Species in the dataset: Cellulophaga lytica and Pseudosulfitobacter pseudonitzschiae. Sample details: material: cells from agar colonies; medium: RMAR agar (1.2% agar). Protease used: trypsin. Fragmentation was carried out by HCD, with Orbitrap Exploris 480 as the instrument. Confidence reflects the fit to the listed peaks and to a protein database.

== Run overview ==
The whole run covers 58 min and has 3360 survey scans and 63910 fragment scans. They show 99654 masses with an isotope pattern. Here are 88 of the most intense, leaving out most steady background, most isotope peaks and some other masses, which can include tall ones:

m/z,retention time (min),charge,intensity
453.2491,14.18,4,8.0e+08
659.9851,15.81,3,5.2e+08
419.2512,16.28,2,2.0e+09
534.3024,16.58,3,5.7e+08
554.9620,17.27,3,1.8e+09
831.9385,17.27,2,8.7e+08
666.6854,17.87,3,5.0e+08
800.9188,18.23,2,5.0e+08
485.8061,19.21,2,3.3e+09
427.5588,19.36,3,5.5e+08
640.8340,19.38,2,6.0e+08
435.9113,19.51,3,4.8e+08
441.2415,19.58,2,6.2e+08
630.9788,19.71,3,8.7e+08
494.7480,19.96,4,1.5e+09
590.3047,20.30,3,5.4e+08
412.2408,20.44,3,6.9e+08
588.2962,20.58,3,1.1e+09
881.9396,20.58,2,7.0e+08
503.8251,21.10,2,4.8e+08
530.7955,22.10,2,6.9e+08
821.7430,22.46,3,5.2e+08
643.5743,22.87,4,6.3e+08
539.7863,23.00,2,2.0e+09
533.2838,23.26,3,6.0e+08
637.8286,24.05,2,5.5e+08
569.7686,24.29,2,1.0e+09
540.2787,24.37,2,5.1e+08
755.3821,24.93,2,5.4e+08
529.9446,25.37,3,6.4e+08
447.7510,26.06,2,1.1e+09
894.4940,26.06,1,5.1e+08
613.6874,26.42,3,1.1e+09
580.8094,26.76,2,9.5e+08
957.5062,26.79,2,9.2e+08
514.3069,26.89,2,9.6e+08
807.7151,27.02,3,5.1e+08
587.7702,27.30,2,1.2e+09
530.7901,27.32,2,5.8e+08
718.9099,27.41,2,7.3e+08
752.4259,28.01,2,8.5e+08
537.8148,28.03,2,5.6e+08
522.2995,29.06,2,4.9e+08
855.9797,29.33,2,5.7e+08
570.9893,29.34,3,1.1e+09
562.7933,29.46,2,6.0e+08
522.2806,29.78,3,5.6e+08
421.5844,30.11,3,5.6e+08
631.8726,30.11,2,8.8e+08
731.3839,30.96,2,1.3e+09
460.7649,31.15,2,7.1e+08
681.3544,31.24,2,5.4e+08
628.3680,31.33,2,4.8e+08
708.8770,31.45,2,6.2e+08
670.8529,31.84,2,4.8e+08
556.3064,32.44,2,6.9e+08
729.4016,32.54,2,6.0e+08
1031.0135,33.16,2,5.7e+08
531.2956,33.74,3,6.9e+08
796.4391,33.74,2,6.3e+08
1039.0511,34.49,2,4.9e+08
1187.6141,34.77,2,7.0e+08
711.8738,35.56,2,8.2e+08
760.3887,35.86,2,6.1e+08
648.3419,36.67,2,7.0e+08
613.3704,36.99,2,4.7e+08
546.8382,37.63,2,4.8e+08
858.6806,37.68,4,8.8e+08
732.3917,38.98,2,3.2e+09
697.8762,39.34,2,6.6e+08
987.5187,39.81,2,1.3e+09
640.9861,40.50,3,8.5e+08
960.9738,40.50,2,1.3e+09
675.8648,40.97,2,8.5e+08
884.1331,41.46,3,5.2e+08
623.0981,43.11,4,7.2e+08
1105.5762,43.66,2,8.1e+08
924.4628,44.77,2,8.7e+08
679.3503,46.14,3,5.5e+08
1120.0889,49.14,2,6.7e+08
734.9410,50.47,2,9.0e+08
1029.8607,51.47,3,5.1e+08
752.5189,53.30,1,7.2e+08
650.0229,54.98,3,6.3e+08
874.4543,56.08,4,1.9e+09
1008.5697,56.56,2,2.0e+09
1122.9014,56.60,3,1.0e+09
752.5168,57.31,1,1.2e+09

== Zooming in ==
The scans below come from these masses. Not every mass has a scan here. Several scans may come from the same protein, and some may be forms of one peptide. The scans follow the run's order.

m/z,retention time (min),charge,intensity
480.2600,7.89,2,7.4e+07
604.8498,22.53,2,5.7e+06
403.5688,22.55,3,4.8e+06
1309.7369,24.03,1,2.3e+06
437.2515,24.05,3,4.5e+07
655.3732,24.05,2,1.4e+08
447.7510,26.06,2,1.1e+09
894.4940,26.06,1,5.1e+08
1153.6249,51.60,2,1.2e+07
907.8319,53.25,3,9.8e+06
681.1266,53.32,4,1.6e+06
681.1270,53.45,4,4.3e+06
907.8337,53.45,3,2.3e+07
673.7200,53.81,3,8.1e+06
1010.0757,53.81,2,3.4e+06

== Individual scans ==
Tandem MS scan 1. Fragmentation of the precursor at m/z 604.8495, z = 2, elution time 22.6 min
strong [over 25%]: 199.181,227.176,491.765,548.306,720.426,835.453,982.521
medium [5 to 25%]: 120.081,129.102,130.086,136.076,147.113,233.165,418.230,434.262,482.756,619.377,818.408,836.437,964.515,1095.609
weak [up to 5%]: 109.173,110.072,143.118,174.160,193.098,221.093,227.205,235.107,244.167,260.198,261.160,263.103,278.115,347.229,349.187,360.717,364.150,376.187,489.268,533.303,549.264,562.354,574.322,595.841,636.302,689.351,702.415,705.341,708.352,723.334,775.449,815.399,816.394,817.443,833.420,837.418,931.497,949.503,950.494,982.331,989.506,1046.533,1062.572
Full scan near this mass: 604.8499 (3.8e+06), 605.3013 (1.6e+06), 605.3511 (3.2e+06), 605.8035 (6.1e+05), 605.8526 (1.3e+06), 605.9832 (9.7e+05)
Fragment matches: 147.113 (y(1)) | 260.198 (y(2)) | 347.229 (y(3)) | 434.262 (y(4)) | 562.354 (y(5)) | 619.377 (y(6)) | 720.426 (y(7)) | 360.717 (y(7)^2+) | 835.453 (y(8)) | 418.230 (y(8)^2+) | 982.521 (y(9)) | 491.765 (y(9)^2+) | 1095.609 (y(10)) | 548.306 (y(10)^2+) | 227.176 (b(2)) | 489.268 (b(4)) | 949.503 (b(9)) | 129.102 (y(1)-H2O) | 130.086 (y(1)-NH3) | 702.415 (y(7)-H2O) | 817.443 (y(8)-H2O) | 964.515 (y(9)-H2O) | 482.756 (y(9)-H2O^2+) | 931.497 (b(9)-H2O) | 199.181 (a(2)) | 595.841 (precursor-H2O^2+) | 233.165 (int LF-CO) | 235.107 (int FD-CO) | 261.160 (int LF) | 263.103 (int FD) | 364.150 (int FDT) | 376.187 (int LFD) | 120.081 (imm. F)
Top candidate: ILFDTGKSSIK, 99%

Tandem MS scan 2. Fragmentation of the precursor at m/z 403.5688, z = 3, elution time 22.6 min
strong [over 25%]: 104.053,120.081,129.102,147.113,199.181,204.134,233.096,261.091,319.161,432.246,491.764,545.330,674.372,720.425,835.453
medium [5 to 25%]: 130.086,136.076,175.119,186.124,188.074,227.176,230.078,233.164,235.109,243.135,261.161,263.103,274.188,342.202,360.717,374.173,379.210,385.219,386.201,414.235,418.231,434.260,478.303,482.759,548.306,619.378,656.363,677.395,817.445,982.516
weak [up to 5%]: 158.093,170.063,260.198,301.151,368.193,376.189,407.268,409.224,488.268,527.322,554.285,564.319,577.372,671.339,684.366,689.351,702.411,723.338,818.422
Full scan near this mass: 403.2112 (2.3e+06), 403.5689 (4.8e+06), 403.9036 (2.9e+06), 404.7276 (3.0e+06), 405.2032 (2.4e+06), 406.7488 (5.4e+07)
The same neutral mass as scan 1, at another charge and at about the same time. The peaks in common include that scan's y(6), y(7), y(7)^2+, y(8), y(8)^2+, y(9), y(9)^2+ and y(10)^2+.
Fragment matches: 147.113 (y(1)) | 260.198 (y(2)) | 434.260 (y(4)) | 619.378 (y(6)) | 720.425 (y(7)) | 360.717 (y(7)^2+) | 835.453 (y(8)) | 418.231 (y(8)^2+) | 982.516 (y(9)) | 491.764 (y(9)^2+) | 548.306 (y(10)^2+) | 227.176 (b(2)) | 129.102 (y(1)-H2O) | 130.086 (y(1)-NH3) | 545.330 (y(5)-NH3) | 702.411 (y(7)-H2O) | 817.445 (y(8)-H2O) | 818.422 (y(8)-NH3) | 409.224 (y(8)-H2O^2+) | 482.759 (y(9)-H2O^2+) | 199.181 (a(2)) | 186.124 (int GK) | 233.164 (int LF-CO) | 235.109 (int FD-CO) | 261.161 (int LF) | 263.103 (int FD) | 376.189 (int LFD) | 120.081 (imm. F)
Top candidate: ILFDTGKSSIK, 99%

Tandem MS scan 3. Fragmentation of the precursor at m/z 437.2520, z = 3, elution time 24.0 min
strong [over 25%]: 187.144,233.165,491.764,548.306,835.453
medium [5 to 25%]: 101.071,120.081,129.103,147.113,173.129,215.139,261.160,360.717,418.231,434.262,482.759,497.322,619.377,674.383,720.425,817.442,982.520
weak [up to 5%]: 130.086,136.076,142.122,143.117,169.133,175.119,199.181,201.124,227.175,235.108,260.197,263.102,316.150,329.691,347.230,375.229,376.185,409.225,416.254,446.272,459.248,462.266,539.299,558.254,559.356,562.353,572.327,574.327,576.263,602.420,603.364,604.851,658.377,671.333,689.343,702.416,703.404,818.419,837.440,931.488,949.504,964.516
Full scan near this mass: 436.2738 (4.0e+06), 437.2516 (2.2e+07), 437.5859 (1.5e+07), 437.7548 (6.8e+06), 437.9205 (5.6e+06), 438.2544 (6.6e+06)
Relative to scan 2, the neutral mass is about 101.05 Da heavier. Shared peaks include scan 2's y(6), y(7), y(7)^2+, y(8), y(8)^2+, y(9), y(9)^2+ and y(10)^2+.
Fragment matches: 147.113 (y(1)) | 260.197 (y(2)) | 347.230 (y(3)) | 434.262 (y(4)) | 562.353 (y(5)) | 619.377 (y(6)) | 720.425 (y(7)) | 360.717 (y(7)^2+) | 835.453 (y(8)) | 418.231 (y(8)^2+) | 982.520 (y(9)) | 491.764 (y(9)^2+) | 548.306 (y(10)^2+) | 604.851 (y(11)^2+) | 215.139 (b(2)) | 129.103 (y(1)-H2O) | 130.086 (y(1)-NH3) | 416.254 (y(4)-H2O) | 702.416 (y(7)-H2O) | 703.404 (y(7)-NH3) | 817.442 (y(8)-H2O) | 818.419 (y(8)-NH3) | 409.225 (y(8)-H2O^2+) | 964.516 (y(9)-H2O) | 482.759 (y(9)-H2O^2+) | 539.299 (y(10)-H2O^2+) | 187.144 (a(2)) | 173.129 (int SI-CO) | 199.181 (int IL-CO) | 201.124 (int SI) | 227.175 (int IL) | 233.165 (int LF-CO) | 235.108 (int FD-CO) | 261.160 (int LF) | 263.102 (int FD) | 376.185 (int LFD) | 120.081 (imm. F)
Top candidate: TILFDTGKSSIK, 99%

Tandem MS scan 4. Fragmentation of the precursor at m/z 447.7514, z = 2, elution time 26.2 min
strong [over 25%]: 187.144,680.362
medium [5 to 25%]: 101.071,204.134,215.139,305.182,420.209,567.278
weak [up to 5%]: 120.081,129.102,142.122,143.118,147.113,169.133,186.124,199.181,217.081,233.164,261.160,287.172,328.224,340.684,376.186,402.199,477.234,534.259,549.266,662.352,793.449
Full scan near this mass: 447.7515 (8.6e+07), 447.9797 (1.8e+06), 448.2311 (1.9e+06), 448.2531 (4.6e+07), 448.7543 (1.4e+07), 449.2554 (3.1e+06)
Relative to scan 3, the neutral mass is about 415.25 Da lighter. The peaks in common include that scan's b(2) and y(1). Moved by the same mass, divided by the ion's charge: that scan's y(6) to 204.134 (y(2) here), y(7) to 305.182 (y(3) here), y(8) to 420.209 (y(4) here), y(9) to 567.278 (y(5) here), y(10)^2+ to 340.684 (y(6)^2+ here).
Fragment matches: 147.113 (y(1)) | 204.134 (y(2)) | 305.182 (y(3)) | 420.209 (y(4)) | 567.278 (y(5)) | 680.362 (y(6)) | 340.684 (y(6)^2+) | 793.449 (y(7)) | 215.139 (b(2)) | 328.224 (b(3)) | 129.102 (y(1)-H2O) | 186.124 (y(2)-H2O) | 287.172 (y(3)-H2O) | 402.199 (y(4)-H2O) | 549.266 (y(5)-H2O) | 662.352 (y(6)-H2O) | 187.144 (a(2)) | 217.081 (int DT) | 233.164 (int LF-CO) | 261.160 (int LF) | 376.186 (int LFD) | 477.234 (int LFDT) | 120.081 (imm. F)
Top candidate: TILFDTGK, 99%

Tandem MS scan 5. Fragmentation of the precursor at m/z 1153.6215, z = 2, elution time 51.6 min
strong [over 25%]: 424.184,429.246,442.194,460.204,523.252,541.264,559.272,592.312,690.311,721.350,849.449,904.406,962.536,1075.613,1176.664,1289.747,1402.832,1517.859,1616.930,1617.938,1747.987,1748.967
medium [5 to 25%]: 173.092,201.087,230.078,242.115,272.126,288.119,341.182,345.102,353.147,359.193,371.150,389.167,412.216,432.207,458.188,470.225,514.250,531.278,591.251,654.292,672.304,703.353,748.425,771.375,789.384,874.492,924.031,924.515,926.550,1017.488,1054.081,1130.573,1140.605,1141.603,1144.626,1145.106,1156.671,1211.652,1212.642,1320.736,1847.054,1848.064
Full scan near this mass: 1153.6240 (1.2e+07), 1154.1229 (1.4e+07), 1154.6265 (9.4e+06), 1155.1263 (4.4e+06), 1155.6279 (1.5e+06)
Fragment matches: 429.246 (y(4)) | 592.312 (y(5)) | 721.350 (y(6)) | 849.449 (y(7)) | 962.536 (y(8)) | 1075.613 (y(9)) | 1176.664 (y(10)) | 1289.747 (y(11)) | 1402.832 (y(12)) | 1517.859 (y(13)) | 1616.930 (y(14)) | 1747.987 (y(15)) | 874.492 (y(15)^2+) | 1847.054 (y(16)) | 924.031 (y(16)^2+) | 201.087 (b(2)) | 288.119 (b(3)) | 389.167 (b(4)) | 460.204 (b(5)) | 559.272 (b(6)) | 690.311 (b(7)) | 789.384 (b(8)) | 904.406 (b(9)) | 1017.488 (b(10)) | 1130.573 (b(11)) | 412.216 (y(4)-NH3) | 703.353 (y(6)-H2O) | 371.150 (b(4)-H2O) | 442.194 (b(5)-H2O) | 541.264 (b(6)-H2O) | 672.304 (b(7)-H2O) | 771.375 (b(8)-H2O) | 173.092 (a(2)) | 432.207 (a(5)) | 531.278 (a(6)) | 1144.626 (precursor-H2O^2+) | 1145.106 (precursor-NH3^2+) | 359.193 (int STAV) | 1617.938 (y(14) isotope) | 1848.064 (y(16) isotope)
Top candidate: AESTAVMVDIITILKEYPNAK, 99%

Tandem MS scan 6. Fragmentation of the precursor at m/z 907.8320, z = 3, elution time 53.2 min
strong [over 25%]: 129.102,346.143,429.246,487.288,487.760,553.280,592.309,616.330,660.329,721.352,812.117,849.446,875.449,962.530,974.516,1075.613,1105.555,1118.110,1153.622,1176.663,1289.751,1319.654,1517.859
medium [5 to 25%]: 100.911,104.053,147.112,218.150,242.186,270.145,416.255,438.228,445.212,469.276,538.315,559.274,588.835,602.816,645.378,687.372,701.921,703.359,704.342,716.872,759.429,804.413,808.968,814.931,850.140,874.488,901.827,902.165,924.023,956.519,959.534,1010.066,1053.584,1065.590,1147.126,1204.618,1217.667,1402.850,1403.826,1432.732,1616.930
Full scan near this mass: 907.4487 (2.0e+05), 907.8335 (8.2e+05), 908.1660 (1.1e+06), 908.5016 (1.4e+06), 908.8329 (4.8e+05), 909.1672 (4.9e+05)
Relative to scan 5, this peptide measures about 415.25 Da heavier. Recurring here: that scan's y(8), y(9), y(10), y(11), y(13), y(14), y(15)^2+ and y(16)^2+. Moved by the same mass: that scan's b(2) to 616.330 (b(6) here), b(3) to 703.359 (b(7) here), b(4) to 804.413 (b(8) here), b(5) to 875.449 (b(9) here), b(6) to 974.516 (b(10) here).
Fragment matches: 147.112 (y(1)) | 218.150 (y(2)) | 429.246 (y(4)) | 592.309 (y(5)) | 721.352 (y(6)) | 849.446 (y(7)) | 962.530 (y(8)) | 1075.613 (y(9)) | 538.315 (y(9)^2+) | 1176.663 (y(10)) | 588.835 (y(10)^2+) | 1289.751 (y(11)) | 645.378 (y(11)^2+) | 701.921 (y(12)^2+) | 1517.859 (y(13)) | 759.429 (y(13)^2+) | 1616.930 (y(14)) | 808.968 (y(14)^2+) | 874.488 (y(15)^2+) | 924.023 (y(16)^2+) | 959.534 (y(17)^2+) | 1010.066 (y(18)^2+) | 1053.584 (y(19)^2+) | 1118.110 (y(20)^2+) | 1153.622 (y(21)^2+) | 1217.667 (y(22)^2+) | 812.117 (y(22)^3+) | 416.255 (b(4)) | 487.288 (b(5)) | 616.330 (b(6)) | 703.359 (b(7)) | 804.413 (b(8)) | 875.449 (b(9)) | 438.228 (b(9)^2+) | 974.516 (b(10)) | 487.760 (b(10)^2+) | 1105.555 (b(11)) | 553.280 (b(11)^2+) | 1204.618 (b(12)) | 602.816 (b(12)^2+) | 1319.654 (b(13)) | 660.329 (b(13)^2+) | 1432.732 (b(14)) | 716.872 (b(14)^2+) | 1065.590 (b(20)^2+) | 1147.126 (b(21)^2+) | 129.102 (y(1)-H2O) | 270.145 (b(3)-H2O) | 469.276 (b(5)-H2O) | 814.931 (b(16)-H2O^2+) | 901.827 (precursor-H2O^3+) | 902.165 (precursor-NH3^3+) | 242.186 (int IK) | 346.143 (int MVD) | 445.212 (int VMVD) | 104.053 (imm. M)
Top candidate: SSIKAESTAVMVDIITILKEYPNAK, 99%

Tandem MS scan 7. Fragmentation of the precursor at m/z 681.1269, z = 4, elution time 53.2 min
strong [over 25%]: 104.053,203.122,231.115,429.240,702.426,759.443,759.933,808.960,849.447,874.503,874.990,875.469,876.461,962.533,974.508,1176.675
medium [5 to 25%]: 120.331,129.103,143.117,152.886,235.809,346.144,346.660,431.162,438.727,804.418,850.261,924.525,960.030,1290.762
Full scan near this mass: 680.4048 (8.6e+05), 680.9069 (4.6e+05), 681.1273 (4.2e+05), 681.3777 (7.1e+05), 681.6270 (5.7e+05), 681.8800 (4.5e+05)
The same neutral mass as scan 6, in a different charge state and at about the same time. Shared peaks include that scan's b(10), y(4), y(7), y(8), y(10), y(13)^2+, y(14)^2+ and y(15)^2+.
Fragment matches: 429.240 (y(4)) | 849.447 (y(7)) | 962.533 (y(8)) | 1176.675 (y(10)) | 759.443 (y(13)^2+) | 808.960 (y(14)^2+) | 874.503 (y(15)^2+) | 804.418 (b(8)) | 974.508 (b(10)) | 129.103 (y(1)-H2O) | 203.122 (int VM-CO) | 231.115 (int VM) | 346.144 (int MVD) | 104.053 (imm. M)
Top candidate: SSIKAESTAVMVDIITILKEYPNAK, 90%

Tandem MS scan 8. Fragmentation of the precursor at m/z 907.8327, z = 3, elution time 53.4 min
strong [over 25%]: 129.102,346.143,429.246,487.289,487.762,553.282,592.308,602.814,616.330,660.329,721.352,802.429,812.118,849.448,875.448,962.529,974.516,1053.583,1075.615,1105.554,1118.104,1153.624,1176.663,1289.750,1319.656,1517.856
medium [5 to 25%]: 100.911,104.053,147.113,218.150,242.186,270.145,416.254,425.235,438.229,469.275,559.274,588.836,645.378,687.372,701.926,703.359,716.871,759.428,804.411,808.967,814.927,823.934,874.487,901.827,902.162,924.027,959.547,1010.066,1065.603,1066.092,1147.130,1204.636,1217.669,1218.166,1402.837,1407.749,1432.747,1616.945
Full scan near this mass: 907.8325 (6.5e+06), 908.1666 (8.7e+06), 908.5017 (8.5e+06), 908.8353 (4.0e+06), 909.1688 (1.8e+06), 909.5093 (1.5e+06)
Same precursor as scan 6 and at about the same time. Recurring here: that scan's y(16)^2+, y(17)^2+, y(18)^2+, y(19)^2+, y(20)^2+, y(21)^2+, y(22)^2+ and y(22)^3+.
Fragment matches: 147.113 (y(1)) | 218.150 (y(2)) | 429.246 (y(4)) | 592.308 (y(5)) | 721.352 (y(6)) | 849.448 (y(7)) | 962.529 (y(8)) | 1075.615 (y(9)) | 1176.663 (y(10)) | 588.836 (y(10)^2+) | 1289.750 (y(11)) | 645.378 (y(11)^2+) | 1402.837 (y(12)) | 701.926 (y(12)^2+) | 1517.856 (y(13)) | 759.428 (y(13)^2+) | 1616.945 (y(14)) | 808.967 (y(14)^2+) | 874.487 (y(15)^2+) | 924.027 (y(16)^2+) | 959.547 (y(17)^2+) | 1010.066 (y(18)^2+) | 1053.583 (y(19)^2+) | 1118.104 (y(20)^2+) | 1153.624 (y(21)^2+) | 1217.669 (y(22)^2+) | 812.118 (y(22)^3+) | 416.254 (b(4)) | 487.289 (b(5)) | 616.330 (b(6)) | 703.359 (b(7)) | 804.411 (b(8)) | 875.448 (b(9)) | 438.229 (b(9)^2+) | 974.516 (b(10)) | 487.762 (b(10)^2+) | 1105.554 (b(11)) | 553.282 (b(11)^2+) | 1204.636 (b(12)) | 602.814 (b(12)^2+) | 1319.656 (b(13)) | 660.329 (b(13)^2+) | 1432.747 (b(14)) | 716.871 (b(14)^2+) | 823.934 (b(16)^2+) | 1065.603 (b(20)^2+) | 1147.130 (b(21)^2+) | 129.102 (y(1)-H2O) | 270.145 (b(3)-H2O) | 469.275 (b(5)-H2O) | 814.927 (b(16)-H2O^2+) | 901.827 (precursor-H2O^3+) | 902.162 (precursor-NH3^3+) | 242.186 (int IK) | 346.143 (int MVD) | 104.053 (imm. M) | 1218.166 (y(22)^2+ isotope)
Top candidate: SSIKAESTAVMVDIITILKEYPNAK, 99%

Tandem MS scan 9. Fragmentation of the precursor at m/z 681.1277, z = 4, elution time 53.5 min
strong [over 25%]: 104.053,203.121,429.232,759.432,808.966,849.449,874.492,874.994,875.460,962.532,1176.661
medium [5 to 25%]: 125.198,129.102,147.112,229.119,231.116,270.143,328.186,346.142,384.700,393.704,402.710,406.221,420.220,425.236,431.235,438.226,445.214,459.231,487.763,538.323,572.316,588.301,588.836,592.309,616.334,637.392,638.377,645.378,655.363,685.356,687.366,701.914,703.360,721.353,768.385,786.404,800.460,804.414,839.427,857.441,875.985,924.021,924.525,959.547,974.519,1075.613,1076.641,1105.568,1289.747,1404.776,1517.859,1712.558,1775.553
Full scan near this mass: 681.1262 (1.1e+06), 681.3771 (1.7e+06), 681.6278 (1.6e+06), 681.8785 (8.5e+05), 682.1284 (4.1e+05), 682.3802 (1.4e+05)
The same precursor as scan 7 and at about the same time. Shared peaks include scan 7's b(8), b(10), y(7), y(8), y(10), y(13)^2+, y(14)^2+ and y(15)^2+.
Fragment matches: 147.112 (y(1)) | 592.309 (y(5)) | 721.353 (y(6)) | 849.449 (y(7)) | 962.532 (y(8)) | 1075.613 (y(9)) | 1176.661 (y(10)) | 588.836 (y(10)^2+) | 1289.747 (y(11)) | 645.378 (y(11)^2+) | 701.914 (y(12)^2+) | 1517.859 (y(13)) | 759.432 (y(13)^2+) | 808.966 (y(14)^2+) | 874.492 (y(15)^2+) | 924.021 (y(16)^2+) | 959.547 (y(17)^2+) | 616.334 (b(6)) | 703.360 (b(7)) | 804.414 (b(8)) | 402.710 (b(8)^2+) | 875.460 (b(9)) | 438.226 (b(9)^2+) | 974.519 (b(10)) | 487.763 (b(10)^2+) | 1105.568 (b(11)) | 129.102 (y(1)-H2O) | 800.460 (y(14)-NH3^2+) | 270.143 (b(3)-H2O) | 685.356 (b(7)-H2O) | 786.404 (b(8)-H2O) | 393.704 (b(8)-H2O^2+) | 857.441 (b(9)-H2O) | 203.121 (int VM-CO) | 229.119 (int DI) | 231.116 (int VM) | 328.186 (int VDI) | 346.142 (int MVD) | 445.214 (int VMVD) | 459.231 (int MVDI) | 104.053 (imm. M) | 874.994 (y(15)^2+ isotope) | 924.525 (y(16)^2+ isotope)
Top candidate: SSIKAESTAVMVDIITILKEYPNAK, 99%

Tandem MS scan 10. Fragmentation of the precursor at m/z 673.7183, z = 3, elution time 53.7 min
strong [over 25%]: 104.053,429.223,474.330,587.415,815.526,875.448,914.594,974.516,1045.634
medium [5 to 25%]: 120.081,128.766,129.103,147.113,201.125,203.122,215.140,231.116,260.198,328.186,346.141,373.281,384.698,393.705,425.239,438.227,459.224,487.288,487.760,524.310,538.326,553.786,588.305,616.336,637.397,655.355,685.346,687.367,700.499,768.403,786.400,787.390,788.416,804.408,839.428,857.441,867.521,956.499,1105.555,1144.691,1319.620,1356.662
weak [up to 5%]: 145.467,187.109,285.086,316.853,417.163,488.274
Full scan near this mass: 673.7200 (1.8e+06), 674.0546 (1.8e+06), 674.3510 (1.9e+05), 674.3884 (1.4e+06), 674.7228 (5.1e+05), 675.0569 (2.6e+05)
Against scan 6, this peptide measures about 702.34 Da lighter. The peaks in common include scan 6's b(6), b(8), b(9), b(9)^2+, b(10), b(10)^2+, b(11) and y(1). Moved by the same mass: scan 6's y(9) to 373.281 (y(3) here), y(10) to 474.330 (y(4) here), y(11) to 587.415 (y(5) here), y(13) to 815.526 (y(7) here), y(14) to 914.594 (y(8) here).
Fragment matches: 147.113 (y(1)) | 260.198 (y(2)) | 373.281 (y(3)) | 474.330 (y(4)) | 587.415 (y(5)) | 700.499 (y(6)) | 815.526 (y(7)) | 914.594 (y(8)) | 1045.634 (y(9)) | 1144.691 (y(10)) | 487.288 (b(5)) | 616.336 (b(6)) | 804.408 (b(8)) | 875.448 (b(9)) | 438.227 (b(9)^2+) | 974.516 (b(10)) | 487.760 (b(10)^2+) | 1105.555 (b(11)) | 129.103 (y(1)-H2O) | 685.346 (b(7)-H2O) | 786.400 (b(8)-H2O) | 787.390 (b(8)-NH3) | 393.705 (b(8)-H2O^2+) | 857.441 (b(9)-H2O) | 429.223 (b(9)-H2O^2+) | 956.499 (b(10)-H2O) | 201.125 (int SI) | 203.122 (int VM-CO) | 215.140 (int IT) | 231.116 (int VM) | 328.186 (int VDI) | 346.141 (int MVD) | 459.224 (int MVDI) | 104.053 (imm. M)
Top candidate: SSIKAESTAVMVDIITILK, 99%

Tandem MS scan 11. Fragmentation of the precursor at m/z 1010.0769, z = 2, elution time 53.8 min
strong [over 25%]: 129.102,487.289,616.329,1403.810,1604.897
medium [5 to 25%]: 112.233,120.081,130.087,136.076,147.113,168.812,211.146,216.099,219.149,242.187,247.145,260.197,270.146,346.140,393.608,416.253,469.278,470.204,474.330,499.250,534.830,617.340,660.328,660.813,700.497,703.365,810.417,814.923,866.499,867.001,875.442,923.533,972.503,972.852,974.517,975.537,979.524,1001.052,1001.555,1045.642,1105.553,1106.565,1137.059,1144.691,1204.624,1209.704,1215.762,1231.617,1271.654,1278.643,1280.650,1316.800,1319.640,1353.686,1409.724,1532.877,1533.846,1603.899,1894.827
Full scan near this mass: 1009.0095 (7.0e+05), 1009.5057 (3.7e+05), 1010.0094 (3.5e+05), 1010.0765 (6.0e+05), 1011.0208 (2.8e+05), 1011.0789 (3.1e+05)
The same neutral mass as scan 10, at another charge and at about the same time. Shared peaks include that scan's b(10), b(11), y(1), y(2), y(4), y(6), y(9) and y(10).
Fragment matches: 147.113 (y(1)) | 260.197 (y(2)) | 474.330 (y(4)) | 700.497 (y(6)) | 1045.642 (y(9)) | 1144.691 (y(10)) | 1215.762 (y(11)) | 1316.800 (y(12)) | 1403.810 (y(13)) | 1532.877 (y(14)) | 1603.899 (y(15)) | 866.499 (y(16)^2+) | 416.253 (b(4)) | 487.289 (b(5)) | 616.329 (b(6)) | 703.365 (b(7)) | 875.442 (b(9)) | 974.517 (b(10)) | 1105.553 (b(11)) | 1204.624 (b(12)) | 1319.640 (b(13)) | 660.328 (b(13)^2+) | 129.102 (y(1)-H2O) | 130.087 (y(1)-NH3) | 242.187 (y(2)-H2O) | 270.146 (b(3)-H2O) | 469.278 (b(5)-H2O) | 814.923 (b(16)-H2O^2+) | 1001.052 (precursor-H2O^2+) | 1001.555 (precursor-NH3^2+) | 867.001 (y(16)^2+ isotope) | 1106.565 (b(11) isotope) | 1604.897 (y(15) isotope)
Top candidate: SSIKAESTAVMVDIITILK, 99%

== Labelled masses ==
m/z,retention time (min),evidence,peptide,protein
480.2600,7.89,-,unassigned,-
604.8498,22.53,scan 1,ILFDTGKSSIK,OmpA/MotB domain protein (F0RGP2)
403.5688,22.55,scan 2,ILFDTGKSSIK,OmpA/MotB domain protein (F0RGP2)
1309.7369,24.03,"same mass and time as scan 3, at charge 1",TILFDTGKSSIK,OmpA/MotB domain protein (F0RGP2)
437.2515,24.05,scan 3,TILFDTGKSSIK,OmpA/MotB domain protein (F0RGP2)
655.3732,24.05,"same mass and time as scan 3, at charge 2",TILFDTGKSSIK,OmpA/MotB domain protein (F0RGP2)
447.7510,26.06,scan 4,TILFDTGK,OmpA/MotB domain protein (F0RGP2)
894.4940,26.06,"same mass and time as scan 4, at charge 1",TILFDTGK,OmpA/MotB domain protein (F0RGP2)
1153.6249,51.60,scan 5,AESTAVMVDIITILKEYPNAK,OmpA/MotB domain protein (F0RGP2)
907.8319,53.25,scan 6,SSIKAESTAVMVDIITILKEYPNAK,OmpA/MotB domain protein (F0RGP2)
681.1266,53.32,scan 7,SSIKAESTAVMVDIITILKEYPNAK,OmpA/MotB domain protein (F0RGP2)
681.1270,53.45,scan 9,SSIKAESTAVMVDIITILKEYPNAK,OmpA/MotB domain protein (F0RGP2)
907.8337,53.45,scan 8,SSIKAESTAVMVDIITILKEYPNAK,OmpA/MotB domain protein (F0RGP2)
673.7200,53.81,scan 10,SSIKAESTAVMVDIITILK,OmpA/MotB domain protein (F0RGP2)
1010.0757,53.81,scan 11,SSIKAESTAVMVDIITILK,OmpA/MotB domain protein (F0RGP2)

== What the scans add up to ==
- Scans 1, 2, 3, 4, 5, 6, 7, 8, 9, 10 and 11: 6 peptides of OmpA/MotB domain protein (Celly_1243, F0RGP2). These scans cover residues 347-379 of its 452 residues.